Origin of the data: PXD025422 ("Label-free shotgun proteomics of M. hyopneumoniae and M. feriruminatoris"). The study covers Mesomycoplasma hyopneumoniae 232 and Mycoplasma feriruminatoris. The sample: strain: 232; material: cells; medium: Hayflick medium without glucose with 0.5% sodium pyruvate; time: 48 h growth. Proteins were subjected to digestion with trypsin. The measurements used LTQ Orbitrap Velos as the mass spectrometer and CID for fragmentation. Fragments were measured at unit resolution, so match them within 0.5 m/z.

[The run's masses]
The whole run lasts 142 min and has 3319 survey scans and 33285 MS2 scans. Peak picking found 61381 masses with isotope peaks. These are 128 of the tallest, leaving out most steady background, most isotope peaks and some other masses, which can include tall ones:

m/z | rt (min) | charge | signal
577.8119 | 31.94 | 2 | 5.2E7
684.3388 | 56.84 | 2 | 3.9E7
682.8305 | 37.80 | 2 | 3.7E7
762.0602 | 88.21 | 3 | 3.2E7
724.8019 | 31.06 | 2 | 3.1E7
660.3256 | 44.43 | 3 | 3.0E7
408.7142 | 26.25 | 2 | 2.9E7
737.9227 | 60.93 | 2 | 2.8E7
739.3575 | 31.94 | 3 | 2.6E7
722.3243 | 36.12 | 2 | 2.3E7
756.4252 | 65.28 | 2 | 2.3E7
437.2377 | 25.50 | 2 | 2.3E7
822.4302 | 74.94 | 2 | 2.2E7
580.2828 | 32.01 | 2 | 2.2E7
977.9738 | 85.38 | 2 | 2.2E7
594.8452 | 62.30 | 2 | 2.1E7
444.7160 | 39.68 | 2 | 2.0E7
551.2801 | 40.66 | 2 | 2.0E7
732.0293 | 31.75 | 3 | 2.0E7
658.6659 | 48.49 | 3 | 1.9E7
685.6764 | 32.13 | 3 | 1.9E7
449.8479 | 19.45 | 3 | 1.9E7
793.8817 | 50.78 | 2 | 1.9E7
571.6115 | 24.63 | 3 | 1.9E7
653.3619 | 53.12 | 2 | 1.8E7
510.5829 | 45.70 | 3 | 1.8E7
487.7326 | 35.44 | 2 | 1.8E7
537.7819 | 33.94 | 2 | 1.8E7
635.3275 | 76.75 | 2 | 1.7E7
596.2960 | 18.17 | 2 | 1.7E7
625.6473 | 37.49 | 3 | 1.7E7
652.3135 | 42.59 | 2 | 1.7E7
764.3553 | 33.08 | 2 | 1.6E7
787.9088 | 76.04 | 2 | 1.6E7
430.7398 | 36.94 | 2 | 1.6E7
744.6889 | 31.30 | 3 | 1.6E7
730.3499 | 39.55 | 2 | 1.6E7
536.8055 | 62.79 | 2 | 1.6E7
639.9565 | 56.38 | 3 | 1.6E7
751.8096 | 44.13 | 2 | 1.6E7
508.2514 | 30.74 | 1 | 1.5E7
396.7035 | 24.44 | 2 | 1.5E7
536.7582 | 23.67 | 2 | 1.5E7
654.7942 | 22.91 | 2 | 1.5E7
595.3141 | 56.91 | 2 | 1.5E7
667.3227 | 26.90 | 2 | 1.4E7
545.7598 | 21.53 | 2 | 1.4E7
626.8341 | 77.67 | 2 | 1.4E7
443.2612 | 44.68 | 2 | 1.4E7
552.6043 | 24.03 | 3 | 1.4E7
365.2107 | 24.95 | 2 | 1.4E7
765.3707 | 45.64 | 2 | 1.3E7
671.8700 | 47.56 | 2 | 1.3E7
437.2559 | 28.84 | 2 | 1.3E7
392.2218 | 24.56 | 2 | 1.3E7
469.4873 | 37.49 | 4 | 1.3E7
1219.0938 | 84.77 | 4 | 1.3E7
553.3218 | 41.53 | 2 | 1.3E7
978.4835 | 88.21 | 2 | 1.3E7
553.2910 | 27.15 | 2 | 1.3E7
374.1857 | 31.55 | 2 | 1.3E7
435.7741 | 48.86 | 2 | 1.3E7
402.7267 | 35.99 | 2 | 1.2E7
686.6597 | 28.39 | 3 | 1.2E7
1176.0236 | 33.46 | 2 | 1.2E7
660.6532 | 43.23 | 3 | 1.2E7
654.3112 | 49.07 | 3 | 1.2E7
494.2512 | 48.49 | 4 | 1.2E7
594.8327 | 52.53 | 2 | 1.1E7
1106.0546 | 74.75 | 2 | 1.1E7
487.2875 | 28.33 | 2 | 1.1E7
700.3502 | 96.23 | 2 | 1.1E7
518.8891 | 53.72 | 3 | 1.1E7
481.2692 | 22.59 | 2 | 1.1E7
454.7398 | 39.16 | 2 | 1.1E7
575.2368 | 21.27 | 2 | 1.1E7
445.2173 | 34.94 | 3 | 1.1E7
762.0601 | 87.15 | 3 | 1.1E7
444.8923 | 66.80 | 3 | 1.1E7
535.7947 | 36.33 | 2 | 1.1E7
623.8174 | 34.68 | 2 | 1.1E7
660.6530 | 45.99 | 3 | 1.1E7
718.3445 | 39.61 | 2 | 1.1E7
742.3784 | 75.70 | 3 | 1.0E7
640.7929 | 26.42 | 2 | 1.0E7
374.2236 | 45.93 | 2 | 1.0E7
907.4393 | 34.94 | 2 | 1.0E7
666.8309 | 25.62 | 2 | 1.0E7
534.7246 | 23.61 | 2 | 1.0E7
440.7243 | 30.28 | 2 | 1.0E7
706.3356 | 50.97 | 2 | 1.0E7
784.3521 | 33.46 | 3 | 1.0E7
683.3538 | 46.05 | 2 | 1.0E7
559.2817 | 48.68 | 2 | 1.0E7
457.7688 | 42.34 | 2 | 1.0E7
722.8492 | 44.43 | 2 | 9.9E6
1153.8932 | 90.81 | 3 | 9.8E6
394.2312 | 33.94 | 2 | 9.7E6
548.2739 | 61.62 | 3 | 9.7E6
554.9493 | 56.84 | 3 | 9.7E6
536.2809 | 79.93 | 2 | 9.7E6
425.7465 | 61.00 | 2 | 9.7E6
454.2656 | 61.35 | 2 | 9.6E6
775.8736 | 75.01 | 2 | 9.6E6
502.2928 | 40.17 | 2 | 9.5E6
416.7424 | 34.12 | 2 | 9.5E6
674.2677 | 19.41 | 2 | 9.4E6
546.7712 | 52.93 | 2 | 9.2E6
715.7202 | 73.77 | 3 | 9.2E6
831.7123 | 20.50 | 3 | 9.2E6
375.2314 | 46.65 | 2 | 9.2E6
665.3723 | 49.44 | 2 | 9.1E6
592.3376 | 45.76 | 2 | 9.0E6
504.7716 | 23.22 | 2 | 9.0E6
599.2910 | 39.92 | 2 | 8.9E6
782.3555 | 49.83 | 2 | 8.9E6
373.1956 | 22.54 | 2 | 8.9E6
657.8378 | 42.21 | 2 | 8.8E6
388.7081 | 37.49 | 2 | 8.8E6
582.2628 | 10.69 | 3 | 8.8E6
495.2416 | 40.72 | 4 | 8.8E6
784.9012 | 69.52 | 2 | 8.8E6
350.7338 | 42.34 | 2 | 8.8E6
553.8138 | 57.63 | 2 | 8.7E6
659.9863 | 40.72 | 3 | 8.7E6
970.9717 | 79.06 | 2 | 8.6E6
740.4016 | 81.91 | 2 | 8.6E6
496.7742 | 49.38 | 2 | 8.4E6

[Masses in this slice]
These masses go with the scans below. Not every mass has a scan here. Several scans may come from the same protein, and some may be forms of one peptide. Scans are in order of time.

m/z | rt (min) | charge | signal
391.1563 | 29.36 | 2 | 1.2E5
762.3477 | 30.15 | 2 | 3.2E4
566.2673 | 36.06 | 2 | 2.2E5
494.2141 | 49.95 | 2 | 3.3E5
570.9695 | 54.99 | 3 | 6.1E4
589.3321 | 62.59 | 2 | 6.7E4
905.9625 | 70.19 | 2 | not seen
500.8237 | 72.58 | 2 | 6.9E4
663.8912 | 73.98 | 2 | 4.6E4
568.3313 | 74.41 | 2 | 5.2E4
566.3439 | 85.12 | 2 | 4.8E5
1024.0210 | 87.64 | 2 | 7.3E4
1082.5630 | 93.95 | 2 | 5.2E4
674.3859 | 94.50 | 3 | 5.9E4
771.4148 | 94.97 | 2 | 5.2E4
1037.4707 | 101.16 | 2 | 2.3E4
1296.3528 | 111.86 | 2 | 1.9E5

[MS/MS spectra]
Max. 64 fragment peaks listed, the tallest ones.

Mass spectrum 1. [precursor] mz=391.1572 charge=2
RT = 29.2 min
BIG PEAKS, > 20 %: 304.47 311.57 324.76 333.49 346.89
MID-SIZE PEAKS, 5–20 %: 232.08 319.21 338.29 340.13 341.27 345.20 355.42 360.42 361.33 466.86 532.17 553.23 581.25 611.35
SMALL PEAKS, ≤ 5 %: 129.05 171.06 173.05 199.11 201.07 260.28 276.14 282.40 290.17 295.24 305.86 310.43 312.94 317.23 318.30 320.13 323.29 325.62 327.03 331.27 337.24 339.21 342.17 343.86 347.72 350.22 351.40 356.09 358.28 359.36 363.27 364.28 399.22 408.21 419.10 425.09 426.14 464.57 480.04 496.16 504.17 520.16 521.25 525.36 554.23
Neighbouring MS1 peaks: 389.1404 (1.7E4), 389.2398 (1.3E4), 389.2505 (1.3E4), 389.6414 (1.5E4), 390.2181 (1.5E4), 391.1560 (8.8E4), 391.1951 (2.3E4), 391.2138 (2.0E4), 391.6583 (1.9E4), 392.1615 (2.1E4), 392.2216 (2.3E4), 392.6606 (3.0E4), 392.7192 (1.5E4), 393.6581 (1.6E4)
Assignments: no ion series assigned
Best candidate: no confident match

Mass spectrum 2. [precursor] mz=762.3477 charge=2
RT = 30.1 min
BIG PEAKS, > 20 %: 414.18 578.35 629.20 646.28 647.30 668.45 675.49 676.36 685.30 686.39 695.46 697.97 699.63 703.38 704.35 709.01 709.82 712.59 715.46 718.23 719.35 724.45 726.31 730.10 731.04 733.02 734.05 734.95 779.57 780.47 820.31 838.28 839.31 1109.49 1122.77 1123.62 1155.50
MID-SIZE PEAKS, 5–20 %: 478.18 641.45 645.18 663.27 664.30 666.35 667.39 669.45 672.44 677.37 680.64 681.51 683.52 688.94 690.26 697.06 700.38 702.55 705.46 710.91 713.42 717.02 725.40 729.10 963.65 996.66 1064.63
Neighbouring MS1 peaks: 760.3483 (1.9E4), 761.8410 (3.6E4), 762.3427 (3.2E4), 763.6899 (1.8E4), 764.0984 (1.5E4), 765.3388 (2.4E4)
Assignments: no ion series assigned
Best candidate: unknown

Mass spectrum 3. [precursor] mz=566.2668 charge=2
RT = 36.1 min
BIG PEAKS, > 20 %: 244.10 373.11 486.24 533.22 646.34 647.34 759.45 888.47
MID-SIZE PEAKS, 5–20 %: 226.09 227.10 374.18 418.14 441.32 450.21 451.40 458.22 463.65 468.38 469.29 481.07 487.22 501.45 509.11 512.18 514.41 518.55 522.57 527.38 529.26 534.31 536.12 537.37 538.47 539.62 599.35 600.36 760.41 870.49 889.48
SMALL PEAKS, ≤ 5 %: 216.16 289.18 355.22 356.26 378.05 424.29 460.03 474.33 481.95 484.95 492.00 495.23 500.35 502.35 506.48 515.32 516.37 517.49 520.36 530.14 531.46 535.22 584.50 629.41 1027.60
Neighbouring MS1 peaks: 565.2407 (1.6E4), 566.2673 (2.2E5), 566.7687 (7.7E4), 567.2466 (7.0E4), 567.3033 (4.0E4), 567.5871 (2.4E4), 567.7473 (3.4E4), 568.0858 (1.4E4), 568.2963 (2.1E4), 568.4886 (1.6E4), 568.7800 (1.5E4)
Assignments: y2 = 289.18 | y3 = 418.14 | y4 = 533.22 | y5 = 646.34 | y6 = 759.45 | y7 = 888.47 | b2 = 244.10 | b3 = 373.11 | b4 = 486.24 | b5 = 599.35 | y7-H2O = 870.49 | b2-H2O = 226.09 | b3-H2O = 355.22 | b4-NH3 = 469.29 | a2 = 216.16 | a4 = 458.22 | b3 isotope = 374.18 | b4 isotope = 487.22 | y4 isotope = 534.31 | b5 isotope = 600.36 | y5 isotope = 647.34 | y6 isotope = 760.41 | y7 isotope = 889.48
Best candidate: NEEIIDENR
Confidence in the match: 0.99

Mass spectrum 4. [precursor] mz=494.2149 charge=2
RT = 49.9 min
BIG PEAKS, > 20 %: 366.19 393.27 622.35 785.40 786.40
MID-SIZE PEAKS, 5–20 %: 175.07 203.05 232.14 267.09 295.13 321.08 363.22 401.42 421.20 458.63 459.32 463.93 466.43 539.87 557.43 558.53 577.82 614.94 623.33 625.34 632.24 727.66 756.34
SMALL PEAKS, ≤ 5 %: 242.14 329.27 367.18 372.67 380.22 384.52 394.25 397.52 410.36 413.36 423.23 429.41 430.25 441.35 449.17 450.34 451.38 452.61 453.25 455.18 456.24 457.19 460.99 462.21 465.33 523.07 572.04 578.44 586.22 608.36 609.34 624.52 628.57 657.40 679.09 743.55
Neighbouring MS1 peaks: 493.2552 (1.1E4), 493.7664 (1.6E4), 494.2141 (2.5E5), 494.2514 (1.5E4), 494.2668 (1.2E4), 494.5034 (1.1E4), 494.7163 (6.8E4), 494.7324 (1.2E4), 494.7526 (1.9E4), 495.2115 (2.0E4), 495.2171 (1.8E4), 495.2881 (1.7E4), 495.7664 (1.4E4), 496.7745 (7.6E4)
Assignments: y2 = 232.14 | y3 = 363.22 | y5 = 622.35 | y6 = 785.40 | y6 2+ = 393.27 | y7 2+ = 458.63 | b2 = 203.05 | b3 = 366.19 | b5 = 625.34 | b6 = 756.34 | y1 or a2 = 175.07 | b3 isotope = 367.18 | y5 isotope = 623.33 | y6 isotope = 786.40
Best candidate: AMYMQMGR
Confidence in the match: 0.99

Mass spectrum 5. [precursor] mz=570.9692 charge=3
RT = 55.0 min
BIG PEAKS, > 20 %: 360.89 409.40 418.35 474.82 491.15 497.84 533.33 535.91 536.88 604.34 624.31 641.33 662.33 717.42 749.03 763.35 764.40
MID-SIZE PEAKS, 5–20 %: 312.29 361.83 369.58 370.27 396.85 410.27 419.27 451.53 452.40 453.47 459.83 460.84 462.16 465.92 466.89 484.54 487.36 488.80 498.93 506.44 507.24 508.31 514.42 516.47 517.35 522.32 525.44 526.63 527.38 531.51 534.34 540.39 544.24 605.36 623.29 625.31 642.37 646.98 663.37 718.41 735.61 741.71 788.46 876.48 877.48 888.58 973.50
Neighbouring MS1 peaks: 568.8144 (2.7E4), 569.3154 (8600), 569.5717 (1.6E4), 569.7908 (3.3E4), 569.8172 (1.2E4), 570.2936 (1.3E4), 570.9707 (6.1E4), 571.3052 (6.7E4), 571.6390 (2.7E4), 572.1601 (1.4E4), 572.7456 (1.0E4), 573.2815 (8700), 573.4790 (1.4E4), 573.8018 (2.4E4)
Assignments: y3 = 419.27 | y4 = 533.33 | y5 = 662.33 | y6 = 763.35 | y7 = 876.48 | y8 = 973.50 | y8 2+ = 487.36 | y9 2+ = 535.91 | y12 2+ = 735.61 | b5 = 641.33 | b7 2+ = 418.35 | b8 2+ = 474.82 | b9 2+ = 525.44 | b11 2+ = 646.98 | b5-H2O = 623.29 | b5-NH3 = 624.31 | b7-H2O 2+ = 409.40 | b8-H2O 2+ = 465.92 | b9-H2O 2+ = 516.47 | a3 = 370.27 | y4 isotope = 534.34 | b5-NH3 isotope = 625.31 | b5 isotope = 642.37 | y5 isotope = 663.37 | y6 isotope = 764.40 | y7 isotope = 877.48
Best candidate: QIRENPPITENMIR
Confidence in the match: 0.99

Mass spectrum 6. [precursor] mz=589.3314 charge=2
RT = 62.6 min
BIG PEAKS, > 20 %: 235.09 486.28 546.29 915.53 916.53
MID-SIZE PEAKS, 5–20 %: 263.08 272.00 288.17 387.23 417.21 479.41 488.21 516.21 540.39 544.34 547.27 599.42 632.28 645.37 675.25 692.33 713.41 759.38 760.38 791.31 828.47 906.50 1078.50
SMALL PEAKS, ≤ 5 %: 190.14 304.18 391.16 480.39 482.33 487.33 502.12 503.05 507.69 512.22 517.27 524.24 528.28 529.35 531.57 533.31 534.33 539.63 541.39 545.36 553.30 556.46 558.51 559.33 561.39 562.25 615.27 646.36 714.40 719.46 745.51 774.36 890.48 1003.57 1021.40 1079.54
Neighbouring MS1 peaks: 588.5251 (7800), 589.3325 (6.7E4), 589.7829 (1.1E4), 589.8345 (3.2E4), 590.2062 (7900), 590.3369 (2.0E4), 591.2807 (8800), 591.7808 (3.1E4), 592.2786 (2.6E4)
Assignments: y2 = 288.17 | y3 = 387.23 | y4 = 486.28 | y5 = 599.42 | y6 = 713.41 | y7 = 828.47 | y8 = 915.53 | b2 = 263.08 | b6 = 692.33 | b7 = 791.31 | b8 = 890.48 | b9 = 1003.57 | b6-NH3 = 675.25 | b7-NH3 = 774.36 | a2 = 235.09 | y4 isotope = 487.33 | y6 isotope = 714.40 | y8 isotope = 916.53
Best candidate: YVSDNIVVIR
Confidence in the match: 0.99

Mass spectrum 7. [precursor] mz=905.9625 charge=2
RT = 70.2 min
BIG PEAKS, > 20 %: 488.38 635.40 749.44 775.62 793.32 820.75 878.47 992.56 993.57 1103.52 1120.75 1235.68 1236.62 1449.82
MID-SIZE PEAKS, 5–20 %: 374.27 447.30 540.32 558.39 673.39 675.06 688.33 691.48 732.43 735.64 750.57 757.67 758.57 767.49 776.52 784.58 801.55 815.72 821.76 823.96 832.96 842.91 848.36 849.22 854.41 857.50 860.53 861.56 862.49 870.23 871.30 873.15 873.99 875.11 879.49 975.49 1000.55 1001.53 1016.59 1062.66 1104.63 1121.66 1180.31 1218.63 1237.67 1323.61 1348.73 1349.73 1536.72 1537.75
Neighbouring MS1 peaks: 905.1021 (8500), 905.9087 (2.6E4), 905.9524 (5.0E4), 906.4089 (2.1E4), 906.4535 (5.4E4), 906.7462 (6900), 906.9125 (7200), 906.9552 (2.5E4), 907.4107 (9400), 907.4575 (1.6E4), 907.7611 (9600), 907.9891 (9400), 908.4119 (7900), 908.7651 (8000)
Assignments: y3 = 374.27 | y4 = 488.38 | y5 = 635.40 | y6 = 749.44 | y7 = 878.47 | y8 = 992.56 | y9 = 1120.75 | y10 = 1235.68 | y11 = 1348.73 | y11 2+ = 675.06 | y12 = 1449.82 | b6 = 691.48 | b9 = 1062.66 | b11 = 1323.61 | b13 = 1536.72 | y6-NH3 = 732.43 | y7-H2O = 860.53 | y8-NH3 = 975.49 | y10-NH3 = 1218.63 | b5-H2O = 558.39 | b6-H2O = 673.39 | b7-H2O = 801.55 | y6 isotope = 750.57 | y7 isotope = 879.49 | y8 isotope = 993.57 | y9 isotope = 1121.66 | y10 isotope = 1236.62 | y11 isotope = 1349.73 | b13 isotope = 1537.75
Best candidate: FLTTLDQNENFNVQK
Confidence in the match: 0.90

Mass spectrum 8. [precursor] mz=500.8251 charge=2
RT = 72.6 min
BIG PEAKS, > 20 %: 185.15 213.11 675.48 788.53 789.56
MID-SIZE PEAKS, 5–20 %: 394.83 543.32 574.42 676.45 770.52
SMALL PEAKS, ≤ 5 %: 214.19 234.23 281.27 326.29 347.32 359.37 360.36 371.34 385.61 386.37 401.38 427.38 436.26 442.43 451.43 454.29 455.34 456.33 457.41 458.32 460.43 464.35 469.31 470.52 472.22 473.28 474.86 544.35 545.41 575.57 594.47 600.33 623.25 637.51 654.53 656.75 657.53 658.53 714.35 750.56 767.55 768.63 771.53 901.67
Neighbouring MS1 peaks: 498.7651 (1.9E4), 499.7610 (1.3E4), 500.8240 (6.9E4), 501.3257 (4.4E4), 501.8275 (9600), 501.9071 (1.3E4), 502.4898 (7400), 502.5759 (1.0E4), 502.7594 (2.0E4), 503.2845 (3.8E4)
Assignments: y2 = 234.23 | y3 = 347.32 | y5 = 574.42 | y6 = 675.48 | y7 = 788.53 | y7 2+ = 394.83 | y8 = 901.67 | y8 2+ = 451.43 | b2 = 213.11 | b3 = 326.29 | b4 = 427.38 | b7 = 767.55 | y6-H2O = 657.53 | y7-H2O = 770.52 | b7-NH3 = 750.56 | a2 = 185.15 | y5 isotope = 575.57 | y6-H2O isotope = 658.53 | y6 isotope = 676.45 | b7 isotope = 768.63 | y7 isotope = 789.56
Best candidate: VILTNILSK
Confidence in the match: 0.99

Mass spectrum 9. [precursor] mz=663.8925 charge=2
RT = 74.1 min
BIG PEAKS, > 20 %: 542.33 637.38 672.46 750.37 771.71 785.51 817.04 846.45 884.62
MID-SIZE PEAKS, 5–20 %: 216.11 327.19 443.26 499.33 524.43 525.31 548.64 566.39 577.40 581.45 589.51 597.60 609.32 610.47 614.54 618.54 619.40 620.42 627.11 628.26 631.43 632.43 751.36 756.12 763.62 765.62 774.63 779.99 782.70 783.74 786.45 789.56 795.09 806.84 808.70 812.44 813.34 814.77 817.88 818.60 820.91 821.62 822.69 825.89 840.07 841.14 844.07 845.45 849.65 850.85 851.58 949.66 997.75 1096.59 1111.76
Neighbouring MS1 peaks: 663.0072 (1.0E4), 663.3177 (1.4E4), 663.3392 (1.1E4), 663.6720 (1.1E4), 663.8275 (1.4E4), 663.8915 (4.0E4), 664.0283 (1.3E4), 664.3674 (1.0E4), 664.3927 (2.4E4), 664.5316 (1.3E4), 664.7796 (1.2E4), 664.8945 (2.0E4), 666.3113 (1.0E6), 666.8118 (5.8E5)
Assignments: y6 = 672.46 | y7 = 785.51 | y8 = 884.62 | y9 = 997.75 | y9 2+ = 499.33 | y10 = 1111.76 | y11 2+ = 620.42 | b2 = 216.11 | b4 = 443.26 | b5 = 542.33 | b5-NH3 = 525.31 | b6-H2O = 637.38 | y7 isotope = 786.45
Best candidate: SQNLVIPTIVSR
Confidence in the match: 0.99

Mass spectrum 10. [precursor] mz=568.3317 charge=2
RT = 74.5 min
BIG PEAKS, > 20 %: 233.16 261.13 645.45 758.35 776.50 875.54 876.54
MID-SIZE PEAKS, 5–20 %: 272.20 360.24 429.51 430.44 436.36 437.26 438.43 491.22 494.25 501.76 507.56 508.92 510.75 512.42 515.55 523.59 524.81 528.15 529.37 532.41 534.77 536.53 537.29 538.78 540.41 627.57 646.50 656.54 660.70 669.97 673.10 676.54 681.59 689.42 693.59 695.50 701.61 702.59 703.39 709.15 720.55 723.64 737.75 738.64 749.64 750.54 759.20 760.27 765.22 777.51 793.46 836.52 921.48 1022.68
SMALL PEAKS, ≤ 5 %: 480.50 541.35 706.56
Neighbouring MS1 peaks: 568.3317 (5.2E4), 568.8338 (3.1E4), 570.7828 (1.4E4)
Assignments: y4 = 430.44 | y6 = 645.45 | y7 = 776.50 | y8 = 875.54 | y8 2+ = 438.43 | y9 = 1022.68 | b2 = 261.13 | b3 = 360.24 | b4 = 491.22 | y5-H2O = 540.41 | b6-NH3 = 689.42 | a2 = 233.16 | y6 isotope = 646.50 | y7 isotope = 777.51
Best candidate: IFVMSQGIIK
Confidence in the match: 0.99

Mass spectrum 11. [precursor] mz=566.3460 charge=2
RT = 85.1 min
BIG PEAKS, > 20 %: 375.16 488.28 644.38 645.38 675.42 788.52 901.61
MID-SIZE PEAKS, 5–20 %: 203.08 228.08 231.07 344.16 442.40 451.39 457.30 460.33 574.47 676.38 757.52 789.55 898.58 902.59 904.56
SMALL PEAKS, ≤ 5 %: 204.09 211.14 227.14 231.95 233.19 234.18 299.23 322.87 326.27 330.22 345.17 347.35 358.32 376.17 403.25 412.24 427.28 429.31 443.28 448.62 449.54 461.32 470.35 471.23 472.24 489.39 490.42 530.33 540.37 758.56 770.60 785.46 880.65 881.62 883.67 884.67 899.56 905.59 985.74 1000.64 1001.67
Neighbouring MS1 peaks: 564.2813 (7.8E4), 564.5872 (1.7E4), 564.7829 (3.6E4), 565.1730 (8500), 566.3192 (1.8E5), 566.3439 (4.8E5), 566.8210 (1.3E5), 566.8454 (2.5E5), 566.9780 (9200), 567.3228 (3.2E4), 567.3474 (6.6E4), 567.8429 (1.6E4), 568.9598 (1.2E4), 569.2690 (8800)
Against scan 8, this peptide measures about 131.04 Da heavier. The peaks in common include scan 8's y2, y3, y5, y6, y7, y8 and y8 2+. Moved by the same mass: scan 8's b2 to 344.16 (b3 here), b3 to 457.30 (b4 here), b7 to 898.58 (b8 here).
Assignments: y2 = 234.18 | y3 = 347.35 | y4 = 460.33 | y5 = 574.47 | y6 = 675.42 | y7 = 788.52 | y8 = 901.61 | y8 2+ = 451.39 | y9 = 1000.64 | b2 = 231.07 | b3 = 344.16 | b4 = 457.30 | b7 = 785.46 | b8 = 898.58 | y8-H2O = 883.67 | b8-NH3 = 881.62 | a2 = 203.08 | a4 = 429.31 | a6 = 644.38 | a7 = 757.52 | y4-H2O or y8-H2O 2+ = 442.40 | y4 isotope = 461.32 | y6 isotope = 676.38 | y7 isotope = 789.55 | b8 isotope = 899.56 | y8 isotope = 902.59 | y9 isotope = 1001.67
Best candidate: MVILTNILSK
Confidence in the match: 0.99

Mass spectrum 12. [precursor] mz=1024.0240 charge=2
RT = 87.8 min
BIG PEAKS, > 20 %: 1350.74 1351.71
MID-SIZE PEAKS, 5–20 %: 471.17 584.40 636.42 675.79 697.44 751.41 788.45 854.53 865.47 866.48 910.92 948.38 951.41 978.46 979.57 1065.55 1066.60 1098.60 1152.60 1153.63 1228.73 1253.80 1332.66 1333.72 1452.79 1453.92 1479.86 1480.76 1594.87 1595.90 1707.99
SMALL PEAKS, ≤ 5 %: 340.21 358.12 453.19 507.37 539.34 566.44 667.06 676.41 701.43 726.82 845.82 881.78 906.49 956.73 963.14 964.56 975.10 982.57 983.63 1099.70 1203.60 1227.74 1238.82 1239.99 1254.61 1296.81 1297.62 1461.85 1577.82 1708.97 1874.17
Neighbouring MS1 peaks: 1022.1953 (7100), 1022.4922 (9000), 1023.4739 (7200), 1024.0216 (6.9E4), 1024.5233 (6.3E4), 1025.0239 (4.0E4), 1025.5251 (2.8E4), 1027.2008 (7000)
Assignments: y4 = 507.37 | y5 = 636.42 | y6 = 751.41 | y7 = 865.47 | y8 = 978.46 | y9 = 1065.55 | y10 = 1152.60 | y12 = 1350.74 | y12 2+ = 675.79 | y13 = 1479.86 | y14 = 1594.87 | y15 2+ = 854.53 | y16 2+ = 910.92 | b3 = 340.21 | b6 = 697.44 | b9 = 982.57 | b12 = 1296.81 | y12-H2O = 1332.66 | y12-NH3 = 1333.72 | y13-H2O = 1461.85 | y14-NH3 = 1577.82 | b9-H2O = 964.56 | y7 isotope = 866.48 | y8 isotope = 979.57 | b9 isotope = 983.63 | y9 isotope = 1066.60 | y10 isotope = 1153.63 | y12 isotope = 1351.71 | y13 isotope = 1480.76 | y14 isotope = 1595.90
Best candidate: LLILDEPTSSLNDENAFR
Confidence in the match: 0.99

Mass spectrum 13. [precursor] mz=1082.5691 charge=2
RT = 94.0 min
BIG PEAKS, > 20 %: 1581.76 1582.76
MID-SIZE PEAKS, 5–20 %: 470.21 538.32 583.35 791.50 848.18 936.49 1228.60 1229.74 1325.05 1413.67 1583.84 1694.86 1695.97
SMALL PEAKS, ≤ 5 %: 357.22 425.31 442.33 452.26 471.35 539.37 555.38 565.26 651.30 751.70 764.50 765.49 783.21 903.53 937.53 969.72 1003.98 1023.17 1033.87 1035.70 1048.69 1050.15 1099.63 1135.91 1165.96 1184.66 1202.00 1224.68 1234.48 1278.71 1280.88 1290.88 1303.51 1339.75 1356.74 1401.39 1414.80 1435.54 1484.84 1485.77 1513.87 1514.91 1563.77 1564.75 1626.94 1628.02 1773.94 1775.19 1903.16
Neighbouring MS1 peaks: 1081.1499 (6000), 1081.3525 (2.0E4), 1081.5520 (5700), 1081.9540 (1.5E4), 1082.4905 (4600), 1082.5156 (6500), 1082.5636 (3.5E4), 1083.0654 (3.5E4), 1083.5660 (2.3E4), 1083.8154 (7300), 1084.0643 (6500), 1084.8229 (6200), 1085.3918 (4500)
Assignments: y4 = 538.32 | y5 = 651.30 | y6 = 764.50 | y11 = 1356.74 | y12 = 1413.67 | y13 = 1484.84 | y14 = 1581.76 | y15 = 1694.86 | y15 2+ = 848.18 | y18 2+ = 969.72 | b5 = 470.21 | b6 = 583.35 | b11 = 1099.63 | b15 = 1513.87 | b16 = 1626.94 | b17 = 1773.94 | b18 = 1903.16 | y11-NH3 = 1339.75 | y14-H2O = 1563.77 | y14-NH3 = 1564.75 | b5-H2O = 452.26 | b6-H2O = 565.26 | a5 = 442.33 | a6 = 555.38 | a15 = 1485.77 | y14 2+ or b9-NH3 = 791.50 | b5 isotope = 471.35 | y4 isotope = 539.37 | y12 isotope = 1414.80 | b15 isotope = 1514.91 | y14 isotope = 1582.76 | b16 isotope = 1628.02 | y15 isotope = 1695.97
Best candidate: ILSGVIPAGQYEGDLIFEDK
Confidence in the match: 0.90

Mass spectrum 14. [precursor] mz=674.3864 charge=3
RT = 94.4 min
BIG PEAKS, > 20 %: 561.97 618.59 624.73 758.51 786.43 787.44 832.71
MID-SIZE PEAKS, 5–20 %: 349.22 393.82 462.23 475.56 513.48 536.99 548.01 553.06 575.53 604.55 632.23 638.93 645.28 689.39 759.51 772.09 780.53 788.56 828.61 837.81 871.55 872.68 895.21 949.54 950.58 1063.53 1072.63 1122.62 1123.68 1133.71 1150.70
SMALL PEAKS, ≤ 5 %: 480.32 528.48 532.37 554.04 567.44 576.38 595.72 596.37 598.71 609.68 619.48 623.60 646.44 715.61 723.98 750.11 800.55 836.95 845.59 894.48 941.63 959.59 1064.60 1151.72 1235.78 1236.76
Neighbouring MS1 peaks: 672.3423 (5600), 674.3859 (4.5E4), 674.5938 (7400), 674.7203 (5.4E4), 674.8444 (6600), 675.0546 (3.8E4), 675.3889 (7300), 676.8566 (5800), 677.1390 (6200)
Assignments: y3 = 349.22 | y4 = 462.23 | y6 = 689.39 | y7 = 786.43 | y7 2+ = 393.82 | y8 = 949.54 | y9 = 1063.53 | y10 = 1150.70 | y16 3+ = 604.55 | b6 = 645.28 | b7 = 758.51 | b8 = 871.55 | b10 = 1072.63 | b10 2+ = 536.99 | b11 = 1235.78 | b11 2+ = 618.59 | b13 2+ = 723.98 | b14 2+ = 780.53 | b15 2+ = 836.95 | b16 2+ = 894.48 | b6 isotope = 646.44 | b7 isotope = 759.51 | y7 isotope = 787.44 | b8 isotope = 872.68 | y8 isotope = 950.58 | y9 isotope = 1064.60 | y10 isotope = 1151.72 | b11 isotope = 1236.76
Best candidate: IPHAILLISNYPNLLDSK
Confidence in the match: 0.99

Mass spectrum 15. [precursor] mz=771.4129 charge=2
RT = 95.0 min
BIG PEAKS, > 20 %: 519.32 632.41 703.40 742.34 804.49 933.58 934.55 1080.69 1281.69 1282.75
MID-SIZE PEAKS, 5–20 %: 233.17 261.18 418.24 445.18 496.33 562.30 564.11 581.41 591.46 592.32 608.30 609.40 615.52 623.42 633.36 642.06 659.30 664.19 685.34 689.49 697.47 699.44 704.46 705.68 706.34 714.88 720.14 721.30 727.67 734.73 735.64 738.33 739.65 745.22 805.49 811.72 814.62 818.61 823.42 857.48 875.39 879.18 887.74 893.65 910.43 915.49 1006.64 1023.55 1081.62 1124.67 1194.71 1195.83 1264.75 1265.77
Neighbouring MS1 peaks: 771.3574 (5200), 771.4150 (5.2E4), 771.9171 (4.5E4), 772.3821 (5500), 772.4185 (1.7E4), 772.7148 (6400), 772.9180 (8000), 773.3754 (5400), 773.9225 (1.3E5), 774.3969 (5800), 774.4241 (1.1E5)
Assignments: y4 = 418.24 | y5 = 519.32 | y6 = 632.41 | y7 = 703.40 | y8 = 804.49 | y9 = 933.58 | y10 = 1080.69 | y11 = 1194.71 | y12 = 1281.69 | y13 2+ = 714.88 | b2 = 261.18 | b5 = 609.40 | b6 = 738.33 | b8 = 910.43 | b9 = 1023.55 | b10 = 1124.67 | y6-NH3 = 615.52 | y7-H2O = 685.34 | y9-H2O = 915.49 | y12-NH3 = 1264.75 | b4-NH3 = 445.18 | b5-H2O = 591.46 | b5-NH3 = 592.32 | b6-NH3 = 721.30 | b9-NH3 = 1006.64 | a2 = 233.17 | a5 = 581.41 | y6 isotope = 633.36 | y7 isotope = 704.46 | y8 isotope = 805.49 | y9 isotope = 934.55 | y10 isotope = 1081.62 | y11 isotope = 1195.83 | y12-NH3 isotope = 1265.77 | y12 isotope = 1282.75
Best candidate: IFSNFETAITSIAK
Confidence in the match: 0.99

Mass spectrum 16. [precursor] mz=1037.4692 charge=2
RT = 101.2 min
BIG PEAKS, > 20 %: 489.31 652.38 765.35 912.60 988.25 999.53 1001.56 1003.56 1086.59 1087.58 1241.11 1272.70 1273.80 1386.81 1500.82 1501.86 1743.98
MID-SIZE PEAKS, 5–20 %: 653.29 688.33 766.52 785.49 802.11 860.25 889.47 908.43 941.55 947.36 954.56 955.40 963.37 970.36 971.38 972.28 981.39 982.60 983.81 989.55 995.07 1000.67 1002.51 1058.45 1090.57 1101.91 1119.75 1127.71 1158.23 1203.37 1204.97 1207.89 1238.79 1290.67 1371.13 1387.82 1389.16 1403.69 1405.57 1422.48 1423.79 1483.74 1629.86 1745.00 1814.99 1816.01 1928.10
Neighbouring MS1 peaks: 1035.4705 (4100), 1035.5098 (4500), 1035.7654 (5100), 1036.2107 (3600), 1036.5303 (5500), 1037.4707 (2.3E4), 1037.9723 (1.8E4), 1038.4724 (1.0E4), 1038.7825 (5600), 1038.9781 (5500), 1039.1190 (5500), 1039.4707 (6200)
Assignments: y4 = 489.31 | y5 = 652.38 | y6 = 765.35 | y7 = 912.60 | y8 = 999.53 | y9 = 1086.59 | y10 = 1272.70 | y11 = 1386.81 | y12 = 1500.82 | y14 = 1743.98 | y15 = 1814.99 | b6 = 688.33 | b7 = 802.11 | b8 = 988.25 | b12 = 1422.48 | y8-NH3 = 982.60 | y12-NH3 = 1483.74 | b7-NH3 = 785.49 | b8-H2O = 970.36 | b8-NH3 = 971.38 | b9-NH3 = 1058.45 | b12-NH3 = 1405.57 | y5 isotope = 653.29 | y6 isotope = 766.52 | b8-NH3 isotope = 972.28 | y8 isotope = 1000.67 | y9 isotope = 1087.58 | y10 isotope = 1273.80 | y11 isotope = 1387.82 | y12 isotope = 1501.86 | y14 isotope = 1745.00 | y15 isotope = 1816.01
Best candidate: MQADQNNWSSFLYNLDK
Confidence in the match: 0.99

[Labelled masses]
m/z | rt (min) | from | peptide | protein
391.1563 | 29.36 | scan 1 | unlabelled | -
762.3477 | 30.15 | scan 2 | unlabelled | -
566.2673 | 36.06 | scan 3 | NEEIIDENR | mhp512
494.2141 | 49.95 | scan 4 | AMYMQMGR | mhp614
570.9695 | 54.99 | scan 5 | QIRENPPITENMIR | mhp614
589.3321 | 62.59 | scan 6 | YVSDNIVVIR | mhp512
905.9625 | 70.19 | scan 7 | FLTTLDQNENFNVQK | mhp119
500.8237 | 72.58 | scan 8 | VILTNILSK | mhp572
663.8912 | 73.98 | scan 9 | SQNLVIPTIVSR | mhp119
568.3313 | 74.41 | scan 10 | IFVMSQGIIK | mhp512
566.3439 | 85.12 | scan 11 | MVILTNILSK | mhp572
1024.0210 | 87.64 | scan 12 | LLILDEPTSSLNDENAFR | mhp512
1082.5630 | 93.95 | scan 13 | ILSGVIPAGQYEGDLIFEDK | mhp512
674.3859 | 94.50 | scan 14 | IPHAILLISNYPNLLDSK | mhp119
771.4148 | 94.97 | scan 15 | IFSNFETAITSIAK | mhp119
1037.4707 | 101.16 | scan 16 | MQADQNNWSSFLYNLDK | mhp119
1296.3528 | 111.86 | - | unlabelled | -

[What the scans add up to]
- Scans 3, 6, 10, 12 and 13: 5 peptides of ABC transporter ATP binding protein (mhp512, Q600E3, Mesomycoplasma hyopneumoniae). These scans cover residues 51-70, 165-182, 209-218, 229-237 and 481-490 of its 512 residues.
- Scans 4 and 5: 2 peptides of YneF family protein (mhp614, Q5ZZU3, Mesomycoplasma hyopneumoniae). These scans cover residues 60-81 of its 100 residues.
- Scans 7, 9, 14, 15 and 16: 5 peptides of DNA polymerase III subunit (mhp119, Q601T2, Mesomycoplasma hyopneumoniae). These scans cover residues 1-17, 21-38, 122-133, 167-180 and 265-279 of its 290 residues.
- Scans 8 and 11: 2 peptides of PTS EIIB type-2 domain-containing protein (mhp572, Q5ZZY5, Mesomycoplasma hyopneumoniae). These scans cover residues 68-77 of its 91 residues.